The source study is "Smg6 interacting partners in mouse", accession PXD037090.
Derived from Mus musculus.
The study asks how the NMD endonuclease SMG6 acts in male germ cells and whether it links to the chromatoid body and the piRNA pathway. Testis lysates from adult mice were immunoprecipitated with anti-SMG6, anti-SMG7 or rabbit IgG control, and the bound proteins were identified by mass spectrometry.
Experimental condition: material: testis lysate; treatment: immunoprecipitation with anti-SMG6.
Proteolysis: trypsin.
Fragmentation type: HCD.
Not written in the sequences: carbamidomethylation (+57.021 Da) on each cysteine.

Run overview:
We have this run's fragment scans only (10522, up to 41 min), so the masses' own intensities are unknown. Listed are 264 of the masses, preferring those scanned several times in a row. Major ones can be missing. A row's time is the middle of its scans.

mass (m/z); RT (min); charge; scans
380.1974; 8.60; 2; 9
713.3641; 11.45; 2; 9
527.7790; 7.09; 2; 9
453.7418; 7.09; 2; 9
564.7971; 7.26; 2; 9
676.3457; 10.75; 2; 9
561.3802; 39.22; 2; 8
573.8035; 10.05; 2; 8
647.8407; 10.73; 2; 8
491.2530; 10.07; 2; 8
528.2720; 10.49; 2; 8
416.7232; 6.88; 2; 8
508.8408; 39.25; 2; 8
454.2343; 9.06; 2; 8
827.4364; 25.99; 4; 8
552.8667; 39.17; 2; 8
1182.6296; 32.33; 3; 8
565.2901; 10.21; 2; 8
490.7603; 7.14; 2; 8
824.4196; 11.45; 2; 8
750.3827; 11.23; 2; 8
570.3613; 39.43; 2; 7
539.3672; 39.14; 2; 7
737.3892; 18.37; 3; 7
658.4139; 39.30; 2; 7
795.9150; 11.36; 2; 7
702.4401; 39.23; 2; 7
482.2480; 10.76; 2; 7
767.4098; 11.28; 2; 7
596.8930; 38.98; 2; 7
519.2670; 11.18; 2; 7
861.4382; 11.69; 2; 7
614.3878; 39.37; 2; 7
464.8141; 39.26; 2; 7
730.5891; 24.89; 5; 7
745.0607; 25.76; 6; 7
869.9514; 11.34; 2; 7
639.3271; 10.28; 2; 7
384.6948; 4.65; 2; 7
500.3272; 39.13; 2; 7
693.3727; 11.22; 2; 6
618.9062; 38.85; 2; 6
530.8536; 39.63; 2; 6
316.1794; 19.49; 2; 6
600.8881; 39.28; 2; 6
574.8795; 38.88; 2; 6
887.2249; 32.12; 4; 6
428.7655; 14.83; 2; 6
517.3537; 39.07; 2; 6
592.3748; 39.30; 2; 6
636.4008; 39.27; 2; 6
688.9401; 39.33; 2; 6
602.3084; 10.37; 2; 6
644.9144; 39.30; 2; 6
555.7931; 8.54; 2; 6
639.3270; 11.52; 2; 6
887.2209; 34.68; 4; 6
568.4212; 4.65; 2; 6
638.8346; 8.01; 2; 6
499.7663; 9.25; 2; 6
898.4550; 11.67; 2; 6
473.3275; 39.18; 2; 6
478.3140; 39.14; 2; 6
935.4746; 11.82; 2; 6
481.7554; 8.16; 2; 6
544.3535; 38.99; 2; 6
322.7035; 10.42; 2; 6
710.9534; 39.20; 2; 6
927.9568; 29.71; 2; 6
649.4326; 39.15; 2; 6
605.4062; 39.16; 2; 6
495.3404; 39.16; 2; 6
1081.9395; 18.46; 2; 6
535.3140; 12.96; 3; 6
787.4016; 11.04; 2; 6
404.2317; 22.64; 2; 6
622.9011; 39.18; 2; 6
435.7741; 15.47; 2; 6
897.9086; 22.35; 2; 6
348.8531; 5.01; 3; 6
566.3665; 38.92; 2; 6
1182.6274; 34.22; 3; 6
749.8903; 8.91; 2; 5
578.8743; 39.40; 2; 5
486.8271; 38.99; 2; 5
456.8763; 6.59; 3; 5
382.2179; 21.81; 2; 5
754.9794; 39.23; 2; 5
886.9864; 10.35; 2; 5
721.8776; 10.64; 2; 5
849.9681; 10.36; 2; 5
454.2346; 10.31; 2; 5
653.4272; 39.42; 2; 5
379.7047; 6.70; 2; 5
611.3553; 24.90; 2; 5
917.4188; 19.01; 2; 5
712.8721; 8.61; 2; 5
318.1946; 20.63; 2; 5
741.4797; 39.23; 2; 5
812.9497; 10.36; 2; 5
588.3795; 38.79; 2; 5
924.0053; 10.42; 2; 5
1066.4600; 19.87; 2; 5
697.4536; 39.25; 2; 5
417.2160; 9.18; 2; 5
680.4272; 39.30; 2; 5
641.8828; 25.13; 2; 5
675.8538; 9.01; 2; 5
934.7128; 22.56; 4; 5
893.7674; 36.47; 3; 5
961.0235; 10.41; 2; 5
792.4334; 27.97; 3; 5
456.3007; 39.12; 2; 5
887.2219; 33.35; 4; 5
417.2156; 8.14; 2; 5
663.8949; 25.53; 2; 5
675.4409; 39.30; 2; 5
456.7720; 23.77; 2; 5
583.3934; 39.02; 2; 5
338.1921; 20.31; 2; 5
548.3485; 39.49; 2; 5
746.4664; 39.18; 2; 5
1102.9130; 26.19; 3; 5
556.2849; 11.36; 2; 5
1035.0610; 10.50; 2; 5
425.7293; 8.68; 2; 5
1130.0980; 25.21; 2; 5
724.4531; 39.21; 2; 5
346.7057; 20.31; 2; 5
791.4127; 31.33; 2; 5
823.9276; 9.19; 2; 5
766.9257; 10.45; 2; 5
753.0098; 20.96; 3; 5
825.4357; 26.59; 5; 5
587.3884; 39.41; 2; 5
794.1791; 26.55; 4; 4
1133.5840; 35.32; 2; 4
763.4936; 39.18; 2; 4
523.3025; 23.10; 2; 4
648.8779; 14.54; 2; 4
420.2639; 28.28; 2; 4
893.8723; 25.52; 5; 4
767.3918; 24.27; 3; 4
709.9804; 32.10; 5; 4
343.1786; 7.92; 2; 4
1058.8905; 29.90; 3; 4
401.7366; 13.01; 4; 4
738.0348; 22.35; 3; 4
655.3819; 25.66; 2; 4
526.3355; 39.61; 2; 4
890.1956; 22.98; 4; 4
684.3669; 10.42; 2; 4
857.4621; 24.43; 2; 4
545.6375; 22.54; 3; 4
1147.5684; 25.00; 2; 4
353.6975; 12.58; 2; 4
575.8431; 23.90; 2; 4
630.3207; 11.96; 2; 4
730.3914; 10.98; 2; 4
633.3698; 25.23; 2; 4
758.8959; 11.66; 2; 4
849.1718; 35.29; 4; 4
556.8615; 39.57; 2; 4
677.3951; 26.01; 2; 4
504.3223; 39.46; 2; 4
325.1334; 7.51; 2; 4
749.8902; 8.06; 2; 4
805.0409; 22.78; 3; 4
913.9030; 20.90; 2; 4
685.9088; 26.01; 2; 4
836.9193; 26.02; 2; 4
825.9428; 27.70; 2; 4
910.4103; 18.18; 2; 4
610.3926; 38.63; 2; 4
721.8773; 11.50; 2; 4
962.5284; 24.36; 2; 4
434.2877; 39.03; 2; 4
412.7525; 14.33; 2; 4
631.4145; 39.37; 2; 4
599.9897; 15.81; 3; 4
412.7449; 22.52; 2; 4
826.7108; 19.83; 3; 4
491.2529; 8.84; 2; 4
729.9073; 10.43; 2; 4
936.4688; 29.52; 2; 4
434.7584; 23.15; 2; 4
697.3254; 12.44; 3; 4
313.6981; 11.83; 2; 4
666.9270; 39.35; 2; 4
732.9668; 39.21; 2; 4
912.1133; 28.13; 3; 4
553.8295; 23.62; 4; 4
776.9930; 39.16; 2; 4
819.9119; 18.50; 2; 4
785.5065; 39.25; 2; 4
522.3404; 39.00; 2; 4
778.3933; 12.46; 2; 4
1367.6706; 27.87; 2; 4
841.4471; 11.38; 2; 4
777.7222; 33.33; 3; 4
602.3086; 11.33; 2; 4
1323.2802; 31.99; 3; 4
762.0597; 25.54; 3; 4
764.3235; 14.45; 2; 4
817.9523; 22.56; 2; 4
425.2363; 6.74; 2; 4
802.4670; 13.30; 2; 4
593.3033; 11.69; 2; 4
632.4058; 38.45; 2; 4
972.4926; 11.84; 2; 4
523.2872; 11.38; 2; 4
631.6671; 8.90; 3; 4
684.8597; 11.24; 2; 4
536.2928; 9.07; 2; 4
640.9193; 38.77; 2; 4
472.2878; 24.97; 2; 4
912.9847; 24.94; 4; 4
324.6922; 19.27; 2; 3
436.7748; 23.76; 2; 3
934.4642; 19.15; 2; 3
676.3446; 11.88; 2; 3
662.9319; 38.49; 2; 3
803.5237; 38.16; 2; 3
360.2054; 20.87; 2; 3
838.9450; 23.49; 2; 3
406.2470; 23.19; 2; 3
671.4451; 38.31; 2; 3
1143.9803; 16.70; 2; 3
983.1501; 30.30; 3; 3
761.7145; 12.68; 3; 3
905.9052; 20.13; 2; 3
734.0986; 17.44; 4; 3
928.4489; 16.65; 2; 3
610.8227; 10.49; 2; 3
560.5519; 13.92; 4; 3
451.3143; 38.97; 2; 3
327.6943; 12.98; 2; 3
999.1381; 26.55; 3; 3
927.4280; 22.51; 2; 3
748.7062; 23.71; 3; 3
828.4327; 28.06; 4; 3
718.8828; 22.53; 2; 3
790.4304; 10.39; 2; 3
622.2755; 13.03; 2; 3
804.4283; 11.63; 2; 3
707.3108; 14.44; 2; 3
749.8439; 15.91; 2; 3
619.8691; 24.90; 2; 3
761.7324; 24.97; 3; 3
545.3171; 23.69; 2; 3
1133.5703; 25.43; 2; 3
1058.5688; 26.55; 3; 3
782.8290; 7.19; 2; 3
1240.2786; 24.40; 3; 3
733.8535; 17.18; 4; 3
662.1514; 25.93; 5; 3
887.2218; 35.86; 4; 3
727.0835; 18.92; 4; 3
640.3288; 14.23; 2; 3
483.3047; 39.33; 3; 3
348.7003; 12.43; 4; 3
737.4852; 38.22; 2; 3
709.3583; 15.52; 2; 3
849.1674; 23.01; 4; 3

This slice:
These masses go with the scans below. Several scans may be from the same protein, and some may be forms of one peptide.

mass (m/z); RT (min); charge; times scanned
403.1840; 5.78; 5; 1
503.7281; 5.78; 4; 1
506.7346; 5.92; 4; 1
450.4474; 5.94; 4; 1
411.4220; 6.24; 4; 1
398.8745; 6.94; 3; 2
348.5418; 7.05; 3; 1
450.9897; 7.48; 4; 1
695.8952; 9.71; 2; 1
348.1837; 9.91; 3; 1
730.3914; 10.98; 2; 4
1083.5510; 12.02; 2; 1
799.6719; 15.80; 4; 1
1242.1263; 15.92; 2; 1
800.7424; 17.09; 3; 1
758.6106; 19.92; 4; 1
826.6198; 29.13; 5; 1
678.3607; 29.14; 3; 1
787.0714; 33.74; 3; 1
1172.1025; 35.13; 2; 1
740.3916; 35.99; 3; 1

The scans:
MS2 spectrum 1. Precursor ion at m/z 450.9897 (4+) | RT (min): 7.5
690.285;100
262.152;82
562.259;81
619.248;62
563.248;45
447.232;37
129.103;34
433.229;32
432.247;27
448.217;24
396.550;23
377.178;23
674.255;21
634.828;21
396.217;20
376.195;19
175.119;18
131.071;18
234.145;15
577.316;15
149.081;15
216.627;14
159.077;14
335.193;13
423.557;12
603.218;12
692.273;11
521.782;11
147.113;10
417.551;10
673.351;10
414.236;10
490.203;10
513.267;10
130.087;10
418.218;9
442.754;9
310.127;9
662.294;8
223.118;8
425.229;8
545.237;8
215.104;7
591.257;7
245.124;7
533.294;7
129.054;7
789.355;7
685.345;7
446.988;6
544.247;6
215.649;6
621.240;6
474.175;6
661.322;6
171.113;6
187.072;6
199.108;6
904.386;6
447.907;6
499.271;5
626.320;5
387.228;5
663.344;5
Candidate sequences:
1) NERPPRFQKDTPTSK (secure)
Protein: Tudor domain-containing protein 3 (Tdrd3, Q91W18)
Fragment assignments: y1 (147.113); y2 (234.145); y3 (335.193); y4 (432.247); y4++ (216.627); y5 (533.294); b8++ (513.267); b9++ (577.316); b10++ (634.828); b10+++ (423.557); y1-H2O (129.103); y1-NH3 (130.087); y4-H2O (414.236); b10-NH3++ (626.320)

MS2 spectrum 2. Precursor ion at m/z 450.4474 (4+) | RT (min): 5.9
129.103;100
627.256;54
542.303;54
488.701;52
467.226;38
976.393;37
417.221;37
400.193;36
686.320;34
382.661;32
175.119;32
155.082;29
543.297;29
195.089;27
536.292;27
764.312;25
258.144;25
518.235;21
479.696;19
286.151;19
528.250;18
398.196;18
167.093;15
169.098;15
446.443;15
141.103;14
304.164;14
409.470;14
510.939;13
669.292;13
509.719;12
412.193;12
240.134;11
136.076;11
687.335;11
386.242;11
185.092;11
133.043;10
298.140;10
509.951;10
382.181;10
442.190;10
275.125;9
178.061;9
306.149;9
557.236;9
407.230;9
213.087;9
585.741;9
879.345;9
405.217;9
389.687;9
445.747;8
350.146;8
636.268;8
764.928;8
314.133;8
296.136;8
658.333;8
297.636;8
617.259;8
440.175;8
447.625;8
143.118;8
Candidate sequences:
1) RENQTGHPDHCYER (secure)
Protein: Tudor domain-containing protein 3 (Tdrd3, Q91W18)
Fragment assignments: y1 (175.119); y2 (304.164); y3 (467.226); y4 (627.256); y4++ (314.133); y5 (764.312); y5++ (382.661); y6 (879.345); y6++ (440.175); y7 (976.393); y7++ (488.701); y8++ (557.236); y9++ (585.741); y10++ (636.268); b2 (286.151); b3 (400.193); b4 (528.250); b6 (686.320); b7++ (412.193); b9++ (518.235); y7-H2O++ (479.696); b3-H2O (382.181); b5-H2O++ (306.149); b6-NH3 (669.292); b9-NH3++ (509.719); int GH-CO (167.093); int PD-CO (185.092); int GH (195.089); int PD (213.087); int TGH (296.136); int HPD (350.146); C(cam) immonium (133.043); Y immonium (136.076)

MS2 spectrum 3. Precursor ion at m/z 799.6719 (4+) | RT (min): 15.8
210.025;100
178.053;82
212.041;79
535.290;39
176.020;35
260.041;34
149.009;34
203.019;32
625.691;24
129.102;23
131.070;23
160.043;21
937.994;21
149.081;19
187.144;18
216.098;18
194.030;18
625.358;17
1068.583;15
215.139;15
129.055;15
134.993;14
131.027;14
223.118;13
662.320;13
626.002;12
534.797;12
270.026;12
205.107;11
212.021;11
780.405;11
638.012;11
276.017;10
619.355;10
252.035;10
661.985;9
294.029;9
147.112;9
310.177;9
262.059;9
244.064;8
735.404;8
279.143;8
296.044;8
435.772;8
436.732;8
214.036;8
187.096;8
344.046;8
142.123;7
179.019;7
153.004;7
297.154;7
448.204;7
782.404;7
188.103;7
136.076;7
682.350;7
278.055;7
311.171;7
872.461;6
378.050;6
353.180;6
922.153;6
Candidate sequences:
1) ITNTSAQITGQRPAPASSATATPVHSIPQYK as its M+2 isotope (probable)
Protein: Polyadenylate-binding protein (Pabpc2, Q62029)
Fragment assignments: y1 (147.112); y2 (310.177); y4 (535.290); y6 (735.404); y7 (872.461); y7++ (436.732); y9 (1068.583); y9++ (534.797); y27+++ (922.153); b2 (215.139); y1-H2O (129.102); b3-H2O (311.171); a2 (187.144); Y immonium (136.076)

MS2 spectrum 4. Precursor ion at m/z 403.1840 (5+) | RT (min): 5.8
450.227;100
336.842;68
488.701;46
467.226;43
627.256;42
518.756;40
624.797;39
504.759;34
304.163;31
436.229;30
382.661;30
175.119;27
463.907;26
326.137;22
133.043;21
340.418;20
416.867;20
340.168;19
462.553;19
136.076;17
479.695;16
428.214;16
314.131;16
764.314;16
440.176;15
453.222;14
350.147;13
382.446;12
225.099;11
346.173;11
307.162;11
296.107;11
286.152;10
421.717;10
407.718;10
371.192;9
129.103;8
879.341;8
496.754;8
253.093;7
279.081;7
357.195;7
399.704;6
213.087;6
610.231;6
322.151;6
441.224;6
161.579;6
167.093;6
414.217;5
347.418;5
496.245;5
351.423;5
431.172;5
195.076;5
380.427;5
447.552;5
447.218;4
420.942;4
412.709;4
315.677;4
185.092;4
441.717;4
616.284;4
Against scan 2, this peptide measures about 213.12 Da heavier. Recurring here: that scan's y3, y4, y4++, y5, y5++, y6, y6++ and y7++. Shifted by that mass, divided by the ion's charge: scan 2's b7++ to 518.756 (b9++ here), b9++ to 624.797 (b11++ here).
Candidate sequences:
1) GRRENQTGHPDHCYER (secure)
Protein: Tudor domain-containing protein 3 (Tdrd3, Q91W18)
Fragment assignments: y1 (175.119); y2 (304.163); y3 (467.226); y4 (627.256); y4++ (314.131); y5 (764.314); y5++ (382.661); y6 (879.341); y6++ (440.176); y7++ (488.701); y7+++ (326.137); b5++ (307.162); b6++ (371.192); b7++ (421.717); b8++ (450.227); b9++ (518.756); b9+++ (346.173); b11++ (624.797); b11+++ (416.867); b12+++ (462.553); y2-H2O (286.152); y4-NH3 (610.231); y6-H2O++ (431.172); y7-H2O++ (479.695); b7-H2O++ (412.709); b8-H2O++ (441.224); b8-NH3++ (441.717); b11-NH3++ (616.284); int PD-CO (185.092); int PD (213.087); int DH-CO (225.099); int DH (253.093); int HPD (350.147); C(cam) immonium (133.043); Y immonium (136.076)

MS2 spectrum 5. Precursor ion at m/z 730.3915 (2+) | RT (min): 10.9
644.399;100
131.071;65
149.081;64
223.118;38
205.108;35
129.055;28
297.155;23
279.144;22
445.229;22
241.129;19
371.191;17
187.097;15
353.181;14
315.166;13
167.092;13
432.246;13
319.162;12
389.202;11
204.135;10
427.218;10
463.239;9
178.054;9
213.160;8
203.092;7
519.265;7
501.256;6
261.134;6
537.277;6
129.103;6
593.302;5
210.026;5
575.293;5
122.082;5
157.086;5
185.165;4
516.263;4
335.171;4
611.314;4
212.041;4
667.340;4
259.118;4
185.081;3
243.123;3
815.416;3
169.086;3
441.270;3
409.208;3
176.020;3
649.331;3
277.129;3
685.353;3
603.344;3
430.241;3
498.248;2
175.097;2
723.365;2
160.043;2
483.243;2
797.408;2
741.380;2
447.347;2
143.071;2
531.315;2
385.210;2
Candidate sequences:
1) KADWALRWIGDK as its M+1 isotope (uncertain)
2) GEALRAWRASWR as its M+1 isotope (outside chance)
Different peptides fit this precursor.
Protein: Ribonucleoside-diphosphate reductase subunit M2 (Rrm2, P11157), if the peptide is right
Fragment assignments for the first candidate: y3 (319.162); y4 (432.246); b3 (315.166); b4 (501.256); y1-H2O (129.103); b3-H2O (297.155); b4-H2O (483.243)

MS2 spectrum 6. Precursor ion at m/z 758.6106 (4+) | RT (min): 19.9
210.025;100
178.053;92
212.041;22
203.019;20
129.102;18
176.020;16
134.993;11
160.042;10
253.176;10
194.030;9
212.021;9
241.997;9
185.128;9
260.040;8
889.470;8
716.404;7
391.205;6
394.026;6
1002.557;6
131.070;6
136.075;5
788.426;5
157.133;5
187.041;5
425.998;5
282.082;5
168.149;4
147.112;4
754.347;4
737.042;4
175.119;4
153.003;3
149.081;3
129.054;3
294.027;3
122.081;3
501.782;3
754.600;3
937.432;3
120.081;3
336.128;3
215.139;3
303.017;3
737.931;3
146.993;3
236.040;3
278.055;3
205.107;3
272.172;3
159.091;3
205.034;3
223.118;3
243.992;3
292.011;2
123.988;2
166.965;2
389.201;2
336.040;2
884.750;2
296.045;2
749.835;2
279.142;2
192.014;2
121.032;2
Candidate sequences:
1) KAEESNSAQTLSHDGGFFNRLEDDVHK (uncertain)
Protein: G kinase-anchoring protein 1 (Gkap1, Q9JMB0), if the peptide is right
Fragment assignments: y1 (147.112); y5+++ (205.107); b14++ (749.835); y1-H2O (129.102); precursor-NH3++++ (754.347); F immonium (120.081); precursor-NH3++++ M+1 (754.600)

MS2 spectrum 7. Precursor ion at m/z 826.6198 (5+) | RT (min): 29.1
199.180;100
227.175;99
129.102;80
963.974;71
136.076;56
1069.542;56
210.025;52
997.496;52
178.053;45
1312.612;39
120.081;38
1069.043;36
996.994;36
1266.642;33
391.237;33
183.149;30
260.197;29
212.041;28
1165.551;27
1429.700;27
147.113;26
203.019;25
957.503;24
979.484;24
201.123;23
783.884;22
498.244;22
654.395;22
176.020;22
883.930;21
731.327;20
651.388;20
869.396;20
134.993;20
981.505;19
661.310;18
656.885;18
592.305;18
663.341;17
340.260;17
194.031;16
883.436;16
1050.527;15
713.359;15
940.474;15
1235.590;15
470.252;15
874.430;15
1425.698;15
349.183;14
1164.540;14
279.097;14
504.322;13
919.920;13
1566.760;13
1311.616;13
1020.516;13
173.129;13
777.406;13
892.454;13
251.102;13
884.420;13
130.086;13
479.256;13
Candidate sequences:
1) LIKNNASTDYDLSDKSINPLGGFVHYGEVTNDFIMLK (probable)
Protein: Large ribosomal subunit protein uL3 (Rpl3, P27659)
Fragment assignments: y1 (147.113); y2 (260.197); y3 (391.237); y4 (504.322); y5 (651.388); y8 (981.505); y11 (1266.642); y12 (1429.700); y13 (1566.760); y13++ (783.884); y17++ (963.974); y18++ (1020.516); y19++ (1069.043); b2 (227.175); b6 (654.395); b9 (957.503); b9++ (479.256); b11 (1235.590); b16++ (883.436); b18++ (996.994); y1-H2O (129.102); y1-NH3 (130.086); b9-NH3 (940.474); b9-H2O++ (470.252); b16-H2O++ (874.430); a2 (199.180); int LS-CO (173.129); int LS (201.123); int DY-CO (251.102); int DY (279.097); F immonium (120.081); Y immonium (136.076); b16++ M+1 (883.930); b18++ M+1 (997.496); y19++ M+1 (1069.542)

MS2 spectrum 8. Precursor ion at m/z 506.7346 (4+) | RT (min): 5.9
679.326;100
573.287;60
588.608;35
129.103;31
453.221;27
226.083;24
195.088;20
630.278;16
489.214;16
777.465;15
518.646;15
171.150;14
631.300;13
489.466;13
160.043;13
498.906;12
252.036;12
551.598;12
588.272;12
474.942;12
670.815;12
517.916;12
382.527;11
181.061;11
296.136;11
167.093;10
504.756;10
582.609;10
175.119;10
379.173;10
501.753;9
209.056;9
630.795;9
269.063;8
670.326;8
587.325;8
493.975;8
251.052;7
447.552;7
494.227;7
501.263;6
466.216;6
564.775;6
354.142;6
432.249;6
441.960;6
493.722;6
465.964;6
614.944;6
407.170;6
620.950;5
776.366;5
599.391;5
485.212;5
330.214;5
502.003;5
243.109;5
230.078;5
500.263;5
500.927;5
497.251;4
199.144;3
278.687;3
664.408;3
Candidate sequences:
1) ENQTGHPDHCYERKPR (secure)
Protein: Tudor domain-containing protein 3 (Tdrd3, Q91W18)
Fragment assignments: y1 (175.119); y4++ (278.687); y7++ (504.756); y8++ (573.287); y8+++ (382.527); y9++ (630.795); y10++ (679.326); y10+++ (453.221); y11+++ (498.906); y12++ (776.366); y12+++ (517.916); y13+++ (551.598); y8-NH3++ (564.775); y10-H2O++ (670.326); y10-NH3++ (670.815); b2-H2O (226.083); b3-H2O (354.142); int GH-CO (167.093); int GH (195.088); int NQ (243.109); int TGH (296.136); int GHPD (407.170); y9++ M+1 (631.300)

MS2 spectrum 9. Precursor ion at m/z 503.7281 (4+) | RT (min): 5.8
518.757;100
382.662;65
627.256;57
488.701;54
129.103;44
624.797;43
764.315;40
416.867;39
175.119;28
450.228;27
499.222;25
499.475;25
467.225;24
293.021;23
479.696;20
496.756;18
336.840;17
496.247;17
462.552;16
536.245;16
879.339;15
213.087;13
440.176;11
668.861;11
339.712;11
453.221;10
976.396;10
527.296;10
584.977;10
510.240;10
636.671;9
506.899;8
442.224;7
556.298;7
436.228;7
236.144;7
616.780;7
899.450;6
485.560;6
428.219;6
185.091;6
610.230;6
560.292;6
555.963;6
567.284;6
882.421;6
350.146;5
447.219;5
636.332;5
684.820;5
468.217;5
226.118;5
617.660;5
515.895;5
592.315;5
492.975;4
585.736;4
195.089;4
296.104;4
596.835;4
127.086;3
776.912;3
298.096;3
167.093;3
The same neutral mass as scan 4, in a different charge state and at about the same time. Shared peaks include scan 4's y1, y3, y4, y5, y5++, y6, y6++ and y7++.
Candidate sequences:
1) GRRENQTGHPDHCYER (secure)
Protein: Tudor domain-containing protein 3 (Tdrd3, Q91W18)
Fragment assignments: y1 (175.119); y3 (467.225); y4 (627.256); y5 (764.315); y5++ (382.662); y6 (879.339); y6++ (440.176); y7 (976.396); y7++ (488.701); y9++ (585.736); b8 (899.450); b8++ (450.228); b9++ (518.757); b10++ (567.284); b11++ (624.797); b11+++ (416.867); b12+++ (462.552); b13+++ (515.895); y4-NH3 (610.230); y7-H2O++ (479.696); b8-NH3 (882.421); b9-NH3++ (510.240); b12-NH3++ (684.820); precursor-H2O++++ (499.222); precursor-NH3++++ (499.475); int GH-CO (167.093); int PD-CO (185.091); int GH (195.089); int PD (213.087); int HC (298.096); int HPD (350.146); int RREN (556.298)

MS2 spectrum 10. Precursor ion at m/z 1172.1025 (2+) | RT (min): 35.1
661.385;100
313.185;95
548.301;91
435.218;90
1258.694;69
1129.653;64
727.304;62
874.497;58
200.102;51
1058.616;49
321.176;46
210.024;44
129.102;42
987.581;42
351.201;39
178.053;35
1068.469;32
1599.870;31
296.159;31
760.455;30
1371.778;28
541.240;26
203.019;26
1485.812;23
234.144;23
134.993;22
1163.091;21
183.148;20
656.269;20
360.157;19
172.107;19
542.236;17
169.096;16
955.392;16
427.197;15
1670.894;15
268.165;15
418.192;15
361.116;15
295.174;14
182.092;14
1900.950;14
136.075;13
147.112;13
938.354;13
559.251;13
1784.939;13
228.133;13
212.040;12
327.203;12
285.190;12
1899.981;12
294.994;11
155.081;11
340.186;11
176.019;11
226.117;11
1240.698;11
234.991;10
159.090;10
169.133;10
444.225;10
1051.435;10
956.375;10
Candidate sequences:
1) QALMDNANNLEAALNVLLNSSK (secure)
Protein: Tudor domain-containing protein 3 (Tdrd3, Q91W18)
Fragment assignments: y1 (147.112); y2 (234.144); y3 (321.176); y4 (435.218); y5 (548.301); y6 (661.385); y7 (760.455); y8 (874.497); y9 (987.581); y10 (1058.616); y11 (1129.653); y12 (1258.694); y13 (1371.778); y14 (1485.812); y15 (1599.870); y16 (1670.894); y17 (1784.939); y18 (1899.981); b2 (200.102); b3 (313.185); b4 (444.225); b5 (559.251); y1-H2O (129.102); y4-NH3 (418.192); b2-H2O (182.092); b3-H2O (295.174); b3-NH3 (296.159); b4-NH3 (427.197); b5-H2O (541.240); b6-NH3 (656.269); b7-NH3 (727.304); b9-NH3 (955.392); b10-NH3 (1068.469); a2 (172.107); a3 (285.190); precursor-H2O++ (1163.091); int NL (228.133); int LNV (327.203); int LMD (360.157); int MDN (361.116)

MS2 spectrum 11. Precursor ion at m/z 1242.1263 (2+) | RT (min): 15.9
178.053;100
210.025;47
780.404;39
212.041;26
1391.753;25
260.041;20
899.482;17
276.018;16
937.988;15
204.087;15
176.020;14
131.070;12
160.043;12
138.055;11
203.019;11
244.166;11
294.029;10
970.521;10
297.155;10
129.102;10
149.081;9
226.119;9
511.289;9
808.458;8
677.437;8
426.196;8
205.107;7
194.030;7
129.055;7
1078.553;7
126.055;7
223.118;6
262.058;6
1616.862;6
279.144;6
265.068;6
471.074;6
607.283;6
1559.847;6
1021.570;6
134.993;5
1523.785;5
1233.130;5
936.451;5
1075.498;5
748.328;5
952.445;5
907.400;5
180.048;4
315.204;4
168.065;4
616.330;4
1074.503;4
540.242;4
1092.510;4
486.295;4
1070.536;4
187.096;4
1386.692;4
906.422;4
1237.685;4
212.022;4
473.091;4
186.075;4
Candidate sequences:
1) QGAAPQAENGPAPGPAVAPSVATEAPK (probable)
Protein: Spliceosome associated factor 3, U4/U6 recycling protein (Sart3, Q9JLI8)
Fragment assignments: y2 (244.166); y3 (315.204); y6 (616.330); y9 (899.482); y10 (970.521); y13 (1237.685); y15 (1391.753); y17 (1559.847); y18 (1616.862); y23++ (1078.553); b12 (1092.510); y1-H2O (129.102); b7-NH3 (607.283); b10-NH3 (907.400); b12-H2O (1074.503); precursor-H2O++ (1233.130); b12-H2O M+1 (1075.498)

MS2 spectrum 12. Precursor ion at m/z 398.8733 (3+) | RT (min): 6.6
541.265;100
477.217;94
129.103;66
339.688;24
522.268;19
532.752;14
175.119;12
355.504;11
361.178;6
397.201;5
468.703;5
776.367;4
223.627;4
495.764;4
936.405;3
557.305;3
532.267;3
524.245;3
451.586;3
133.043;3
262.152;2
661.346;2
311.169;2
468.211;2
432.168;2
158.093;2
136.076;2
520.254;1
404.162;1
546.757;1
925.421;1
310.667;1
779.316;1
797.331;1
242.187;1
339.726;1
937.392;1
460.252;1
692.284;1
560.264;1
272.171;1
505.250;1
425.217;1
Candidate sequences:
1) IKCDRPYSR (secure)
Protein: Tudor domain-containing protein 3 (Tdrd3, Q91W18)
Fragment assignments: y1 (175.119); y2 (262.152); y3 (425.217); y4 (522.268); y5++ (339.688); y6++ (397.201); y7++ (477.217); y8++ (541.265); y8+++ (361.178); b2 (242.187); y1-NH3 (158.093); y5-NH3 (661.346); y6-NH3 (776.367); y7-NH3 (936.405); y7-H2O++ (468.211); y7-NH3++ (468.703); y8-NH3++ (532.752); int KCD (404.162); int CDR (432.168); int KCDR (560.264); C(cam) immonium (133.043); Y immonium (136.076)

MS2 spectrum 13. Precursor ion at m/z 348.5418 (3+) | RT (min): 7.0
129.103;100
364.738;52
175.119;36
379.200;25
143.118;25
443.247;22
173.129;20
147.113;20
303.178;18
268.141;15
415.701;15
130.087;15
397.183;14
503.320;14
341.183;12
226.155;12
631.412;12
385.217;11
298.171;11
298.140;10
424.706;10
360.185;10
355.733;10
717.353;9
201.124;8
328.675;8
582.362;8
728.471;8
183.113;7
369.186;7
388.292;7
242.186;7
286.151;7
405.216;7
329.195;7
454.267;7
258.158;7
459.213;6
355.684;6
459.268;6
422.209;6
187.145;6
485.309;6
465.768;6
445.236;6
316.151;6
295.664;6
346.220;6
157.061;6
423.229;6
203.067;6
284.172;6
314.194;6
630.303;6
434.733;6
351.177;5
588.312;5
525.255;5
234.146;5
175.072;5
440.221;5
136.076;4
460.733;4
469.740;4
Candidate sequences:
1) ISDPKDLKK (secure)
Protein: Protein disulfide-isomerase A5 (Pdia5, Q921X9)
Fragment assignments: y1 (147.113); y3 (388.292); y4 (503.320); y5 (631.412); y6 (728.471); y6++ (364.738); y8++ (465.768); b2 (201.124); b3 (316.151); y1-H2O (129.103); y1-NH3 (130.087); y4-H2O (485.309); y6-H2O++ (355.733); b2-H2O (183.113); b3-H2O (298.140); a2 (173.129); int DPK (341.183); int PKDL (454.267); int PKDLK (582.362)

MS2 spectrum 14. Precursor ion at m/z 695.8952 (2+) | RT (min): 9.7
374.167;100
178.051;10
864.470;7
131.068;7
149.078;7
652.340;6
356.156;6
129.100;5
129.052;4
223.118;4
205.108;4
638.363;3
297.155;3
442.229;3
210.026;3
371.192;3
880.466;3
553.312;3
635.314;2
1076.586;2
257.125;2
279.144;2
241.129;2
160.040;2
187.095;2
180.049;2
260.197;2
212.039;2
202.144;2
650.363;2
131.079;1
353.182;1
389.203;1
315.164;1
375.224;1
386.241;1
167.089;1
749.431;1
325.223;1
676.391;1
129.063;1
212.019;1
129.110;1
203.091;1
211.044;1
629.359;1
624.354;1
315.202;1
Candidate sequences:
1) GAQAPKGAQAPVKAP (uncertain)
Protein: Large ribosomal subunit protein eL29 (Rpl29, P47915), if the peptide is right
Fragment assignments: y3 (315.202); b3 (257.125); b6 (553.312); b10 (880.466); b12 (1076.586); b14++ (638.363); b7-NH3++ (297.155); b14-H2O++ (629.359)

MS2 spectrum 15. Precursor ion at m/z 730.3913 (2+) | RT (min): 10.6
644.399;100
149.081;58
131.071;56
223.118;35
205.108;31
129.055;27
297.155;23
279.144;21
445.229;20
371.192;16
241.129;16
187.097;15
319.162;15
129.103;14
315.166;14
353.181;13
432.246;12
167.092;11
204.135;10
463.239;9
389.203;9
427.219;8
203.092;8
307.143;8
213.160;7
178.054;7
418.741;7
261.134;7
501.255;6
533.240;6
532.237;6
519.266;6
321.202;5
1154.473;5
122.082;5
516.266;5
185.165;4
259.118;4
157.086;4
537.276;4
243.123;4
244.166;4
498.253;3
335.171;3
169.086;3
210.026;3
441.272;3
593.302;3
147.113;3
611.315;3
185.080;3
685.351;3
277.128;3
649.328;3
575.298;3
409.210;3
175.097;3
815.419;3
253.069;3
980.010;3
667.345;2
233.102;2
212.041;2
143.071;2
Candidate sequences:
1) KADWALRWIGDK as its M+1 isotope (uncertain)
Protein: Ribonucleoside-diphosphate reductase subunit M2 (Rrm2, P11157), if the peptide is right
Fragment assignments: y1 (147.113); y3 (319.162); y4 (432.246); b3 (315.166); y1-H2O (129.103); b3-H2O (297.155)

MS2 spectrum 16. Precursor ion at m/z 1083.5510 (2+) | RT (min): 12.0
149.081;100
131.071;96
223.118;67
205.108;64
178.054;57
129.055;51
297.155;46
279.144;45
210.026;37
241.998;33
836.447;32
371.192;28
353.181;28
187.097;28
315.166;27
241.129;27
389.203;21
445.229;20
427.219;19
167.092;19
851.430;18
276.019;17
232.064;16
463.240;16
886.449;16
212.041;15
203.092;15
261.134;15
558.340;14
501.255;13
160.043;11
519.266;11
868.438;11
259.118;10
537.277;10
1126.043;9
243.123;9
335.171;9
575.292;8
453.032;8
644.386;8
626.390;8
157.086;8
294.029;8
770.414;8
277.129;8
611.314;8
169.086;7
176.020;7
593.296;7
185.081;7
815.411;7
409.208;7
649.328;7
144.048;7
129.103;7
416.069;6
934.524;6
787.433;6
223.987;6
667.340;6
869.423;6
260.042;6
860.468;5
Candidate sequences: not identified

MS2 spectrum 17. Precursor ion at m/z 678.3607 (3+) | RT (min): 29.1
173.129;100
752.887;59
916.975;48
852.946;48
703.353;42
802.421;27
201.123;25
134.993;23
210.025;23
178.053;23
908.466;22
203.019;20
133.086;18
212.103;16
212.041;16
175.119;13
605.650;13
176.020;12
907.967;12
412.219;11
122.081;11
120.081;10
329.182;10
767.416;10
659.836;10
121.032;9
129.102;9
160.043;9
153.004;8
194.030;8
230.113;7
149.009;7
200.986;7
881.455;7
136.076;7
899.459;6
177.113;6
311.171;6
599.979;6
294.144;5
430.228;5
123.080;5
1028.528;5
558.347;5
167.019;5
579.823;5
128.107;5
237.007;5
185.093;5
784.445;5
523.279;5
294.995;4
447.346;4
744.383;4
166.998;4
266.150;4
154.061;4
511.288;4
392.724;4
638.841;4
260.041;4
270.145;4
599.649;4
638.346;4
Candidate sequences:
1) SIQTVVSCLFNPENRLR (secure)
Protein: Deleted in azoospermia-like (Dazl, Q64368)
Fragment assignments: y1 (175.119); y4 (558.347); y6 (784.445); y6++ (392.724); y8++ (523.279); y9++ (579.823); y10++ (659.836); y11++ (703.353); y12++ (752.887); y13++ (802.421); y14++ (852.946); y15++ (916.975); b2 (201.123); b3 (329.182); b4 (430.228); y6-NH3 (767.416); y7-NH3 (881.455); y8-NH3 (1028.528); y15-H2O++ (907.967); y15-NH3++ (908.466); b3-H2O (311.171); b4-H2O (412.219); b5-H2O (511.288); a2 (173.129); int NP (212.103); int QT (230.113); F immonium (120.081)

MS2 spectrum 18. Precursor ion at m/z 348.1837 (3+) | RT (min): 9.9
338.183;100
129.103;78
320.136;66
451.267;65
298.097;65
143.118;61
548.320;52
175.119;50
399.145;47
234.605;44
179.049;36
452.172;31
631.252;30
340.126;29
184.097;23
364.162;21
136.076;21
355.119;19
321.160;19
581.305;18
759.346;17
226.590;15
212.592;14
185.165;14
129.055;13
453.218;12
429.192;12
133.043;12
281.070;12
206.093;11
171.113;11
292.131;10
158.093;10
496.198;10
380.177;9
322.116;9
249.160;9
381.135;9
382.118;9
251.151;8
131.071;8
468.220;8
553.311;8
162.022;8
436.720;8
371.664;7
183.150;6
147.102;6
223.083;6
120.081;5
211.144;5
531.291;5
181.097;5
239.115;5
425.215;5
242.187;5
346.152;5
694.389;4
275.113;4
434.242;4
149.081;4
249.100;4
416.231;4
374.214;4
Candidate sequences:
1) AVLKSDHLC (secure)
Protein: Deleted in azoospermia-like (Dazl, Q64368)
Fragment assignments: y1 (179.049); y2 (292.131); y3 (429.192); y5 (631.252); y6 (759.346); y6++ (380.177); y7++ (436.720); b2 (171.113); y6-NH3++ (371.664); a2 (143.118); C(cam) immonium (133.043)
Another precursor seems to contribute: CHTPPLYR (3+, m/z 348.51): y1 (175.119); b2 (298.097); y2 (338.183); b3 (399.145); y3 (451.267); b4 (496.198); y4 (548.320)

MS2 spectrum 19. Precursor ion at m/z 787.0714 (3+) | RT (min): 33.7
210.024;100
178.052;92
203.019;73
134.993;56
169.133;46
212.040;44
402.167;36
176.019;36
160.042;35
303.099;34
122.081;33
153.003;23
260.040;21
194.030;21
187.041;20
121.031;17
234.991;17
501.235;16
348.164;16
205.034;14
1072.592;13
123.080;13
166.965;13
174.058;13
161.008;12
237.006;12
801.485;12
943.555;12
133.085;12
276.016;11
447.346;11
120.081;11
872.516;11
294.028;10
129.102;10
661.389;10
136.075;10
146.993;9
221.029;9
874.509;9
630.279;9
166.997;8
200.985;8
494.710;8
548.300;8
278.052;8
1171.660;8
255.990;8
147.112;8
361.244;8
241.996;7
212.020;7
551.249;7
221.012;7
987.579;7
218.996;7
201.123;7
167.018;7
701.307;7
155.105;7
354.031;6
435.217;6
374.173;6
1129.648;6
Against scan 10, this peptide measures about 16.00 Da heavier. Recurring here: scan 10's y1, y4, y5, y6, y9 and y11.
Candidate sequences:
1) QALM(+15.99)DNANNLEAALNVLLNSSK (probable)
Protein: Tudor domain-containing protein 3 (Tdrd3, Q91W18)
Fragment assignments: y1 (147.112); y4 (435.217); y5 (548.300); y6 (661.389); y9 (987.579); y11 (1129.648); y1-H2O (129.102)

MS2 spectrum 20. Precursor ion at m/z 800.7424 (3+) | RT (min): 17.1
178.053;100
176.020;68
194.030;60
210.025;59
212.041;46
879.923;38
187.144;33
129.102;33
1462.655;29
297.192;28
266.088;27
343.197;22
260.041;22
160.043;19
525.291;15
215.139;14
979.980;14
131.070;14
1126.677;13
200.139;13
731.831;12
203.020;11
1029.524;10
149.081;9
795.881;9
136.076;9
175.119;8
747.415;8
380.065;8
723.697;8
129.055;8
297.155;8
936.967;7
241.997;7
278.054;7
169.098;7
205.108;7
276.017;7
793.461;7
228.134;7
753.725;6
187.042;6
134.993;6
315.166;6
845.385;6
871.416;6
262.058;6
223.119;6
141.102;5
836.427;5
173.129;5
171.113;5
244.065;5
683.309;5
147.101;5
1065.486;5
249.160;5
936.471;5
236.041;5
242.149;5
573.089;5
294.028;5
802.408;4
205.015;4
Candidate sequences:
1) TLQVSLPAKPANDNDEFEKQR (secure)
Protein: Tudor domain-containing protein 3 (Tdrd3, Q91W18)
Fragment assignments: y1 (175.119); y6 (836.427); y8 (1065.486); y11++ (683.309); y12 (1462.655); y12++ (731.831); y13++ (795.881); y15++ (879.923); y16++ (936.471); y17++ (979.980); y18++ (1029.524); b2 (215.139); b3 (343.197); y15-NH3++ (871.416); a2 (187.144); int QVS-H2O (297.155); int PAK (297.192); int QVS (315.166); y16++ M+1 (936.967)

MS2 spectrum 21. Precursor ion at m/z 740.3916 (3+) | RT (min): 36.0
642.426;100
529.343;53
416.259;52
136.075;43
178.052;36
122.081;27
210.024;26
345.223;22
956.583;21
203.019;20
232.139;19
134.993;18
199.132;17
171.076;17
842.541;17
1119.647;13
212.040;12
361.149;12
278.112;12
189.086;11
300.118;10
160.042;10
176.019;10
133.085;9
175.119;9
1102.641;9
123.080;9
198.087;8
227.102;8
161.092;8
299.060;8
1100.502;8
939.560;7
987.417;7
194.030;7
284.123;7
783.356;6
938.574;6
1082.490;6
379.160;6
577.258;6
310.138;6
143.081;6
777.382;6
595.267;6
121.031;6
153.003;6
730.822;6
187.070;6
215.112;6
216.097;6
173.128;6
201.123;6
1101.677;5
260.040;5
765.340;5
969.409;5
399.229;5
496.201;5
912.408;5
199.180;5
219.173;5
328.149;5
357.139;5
Candidate sequences:
1) STEGPETVEGIYNTVLLAIGR (secure)
Protein: Thioredoxin reductase 3 (Txnrd3, Q99MD6)
Fragment assignments: y1 (175.119); y2 (232.139); y3 (345.223); y4 (416.259); y5 (529.343); y6 (642.426); y8 (842.541); y9 (956.583); y10 (1119.647); b2 (189.086); b10 (987.417); b11 (1100.502); y2-NH3 (215.112); y4-NH3 (399.229); y9-H2O (938.574); y9-NH3 (939.560); b2-H2O (171.076); b3-H2O (300.118); b4-H2O (357.139); b10-H2O (969.409); b11-H2O (1082.490); a2 (161.092); int TV-CO (173.128); int EG (187.070); int NT-H2O (198.087); int TV (201.123); int NT (216.097); int PE (227.102); int YN (278.112); int EGP (284.123); int PET-H2O (310.138); int PET (328.149); int YNT-H2O (361.149); int YNT (379.160); Y immonium (136.075)

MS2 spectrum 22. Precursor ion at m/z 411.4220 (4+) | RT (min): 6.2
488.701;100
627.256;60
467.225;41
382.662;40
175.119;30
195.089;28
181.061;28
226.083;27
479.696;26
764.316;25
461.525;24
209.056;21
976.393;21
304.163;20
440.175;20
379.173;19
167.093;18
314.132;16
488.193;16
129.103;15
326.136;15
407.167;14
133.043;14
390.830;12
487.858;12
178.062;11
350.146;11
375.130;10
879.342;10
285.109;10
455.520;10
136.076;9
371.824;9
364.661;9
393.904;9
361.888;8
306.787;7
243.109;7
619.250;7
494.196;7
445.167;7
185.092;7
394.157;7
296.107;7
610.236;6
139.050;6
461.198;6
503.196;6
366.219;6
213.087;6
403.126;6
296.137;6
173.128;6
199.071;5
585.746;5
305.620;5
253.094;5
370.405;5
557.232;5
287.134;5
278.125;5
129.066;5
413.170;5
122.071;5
Relative to scan 2, this peptide measures about 156.10 Da lighter. Shared peaks include scan 2's y4, y4++, y5, y5++, y7, y7++, y8++ and y9++.
Candidate sequences:
1) ENQTGHPDHCYER (secure)
Protein: Tudor domain-containing protein 3 (Tdrd3, Q91W18)
Fragment assignments: y1 (175.119); y2 (304.163); y3 (467.225); y4 (627.256); y4++ (314.132); y5 (764.316); y5++ (382.662); y7 (976.393); y7++ (488.701); y7+++ (326.136); y8++ (557.232); y8+++ (371.824); y9++ (585.746); y9+++ (390.830); y2-NH3 (287.134); y4-NH3 (610.236); y4-NH3++ (305.620); y7-H2O++ (479.696); b2-H2O (226.083); precursor-NH3++++ (407.167); int GH-CO (167.093); int PD-CO (185.092); int GH (195.089); int PD (213.087); int NQ (243.109); int DH (253.094); int TGH-H2O (278.125); int TGH (296.137); int HPD (350.146); C(cam) immonium (133.043); Y immonium (136.076)

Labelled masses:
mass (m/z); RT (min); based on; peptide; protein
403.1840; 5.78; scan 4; GRRENQTGHPDHCYER; Tdrd3
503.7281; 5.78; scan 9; GRRENQTGHPDHCYER; Tdrd3
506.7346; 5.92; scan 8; ENQTGHPDHCYERKPR; Tdrd3
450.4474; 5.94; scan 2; RENQTGHPDHCYER; Tdrd3
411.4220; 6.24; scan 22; ENQTGHPDHCYER; Tdrd3
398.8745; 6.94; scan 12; IKCDRPYSR; Tdrd3
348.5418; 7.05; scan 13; ISDPKDLKK; Pdia5
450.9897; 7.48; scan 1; NERPPRFQKDTPTSK; Tdrd3
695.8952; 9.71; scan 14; GAQAPKGAQAPVKAP (uncertain); Rpl29, if the peptide is right
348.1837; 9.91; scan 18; AVLKSDHLC; Dazl
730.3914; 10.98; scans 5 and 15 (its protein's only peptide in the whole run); KADWALRWIGDK as its M+1 isotope (only a guess); Rrm2, if the peptide is right (rests on one peptide)
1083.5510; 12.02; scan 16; not assigned; -
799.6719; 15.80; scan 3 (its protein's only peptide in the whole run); ITNTSAQITGQRPAPASSATATPVHSIPQYK as its M+2 isotope; Pabpc2 (rests on one peptide)
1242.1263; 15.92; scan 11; QGAAPQAENGPAPGPAVAPSVATEAPK; Sart3
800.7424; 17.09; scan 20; TLQVSLPAKPANDNDEFEKQR; Tdrd3
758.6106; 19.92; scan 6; KAEESNSAQTLSHDGGFFNRLEDDVHK (uncertain); Gkap1, if the peptide is right
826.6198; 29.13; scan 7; LIKNNASTDYDLSDKSINPLGGFVHYGEVTNDFIMLK; Rpl3
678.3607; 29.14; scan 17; SIQTVVSCLFNPENRLR; Dazl
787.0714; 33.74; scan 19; QALM(+15.99)DNANNLEAALNVLLNSSK; Tdrd3
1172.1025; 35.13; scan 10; QALMDNANNLEAALNVLLNSSK; Tdrd3
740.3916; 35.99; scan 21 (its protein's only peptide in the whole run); STEGPETVEGIYNTVLLAIGR; Txnrd3 (rests on one peptide)

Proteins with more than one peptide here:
- Scans 1, 2, 4, 8, 9, 10, 12, 19, 20 and 22: 8 peptides of Tudor domain-containing protein 3 (Tdrd3, Q91W18). These scans cover residues 207-227, 307-328, 423-437, 468-476 and 534-552 of its 743 residues.
- Scans 17 and 18: 2 peptides of Deleted in azoospermia-like (Dazl, Q64368). These scans cover residues 251-267 and 290-298 of its 298 residues.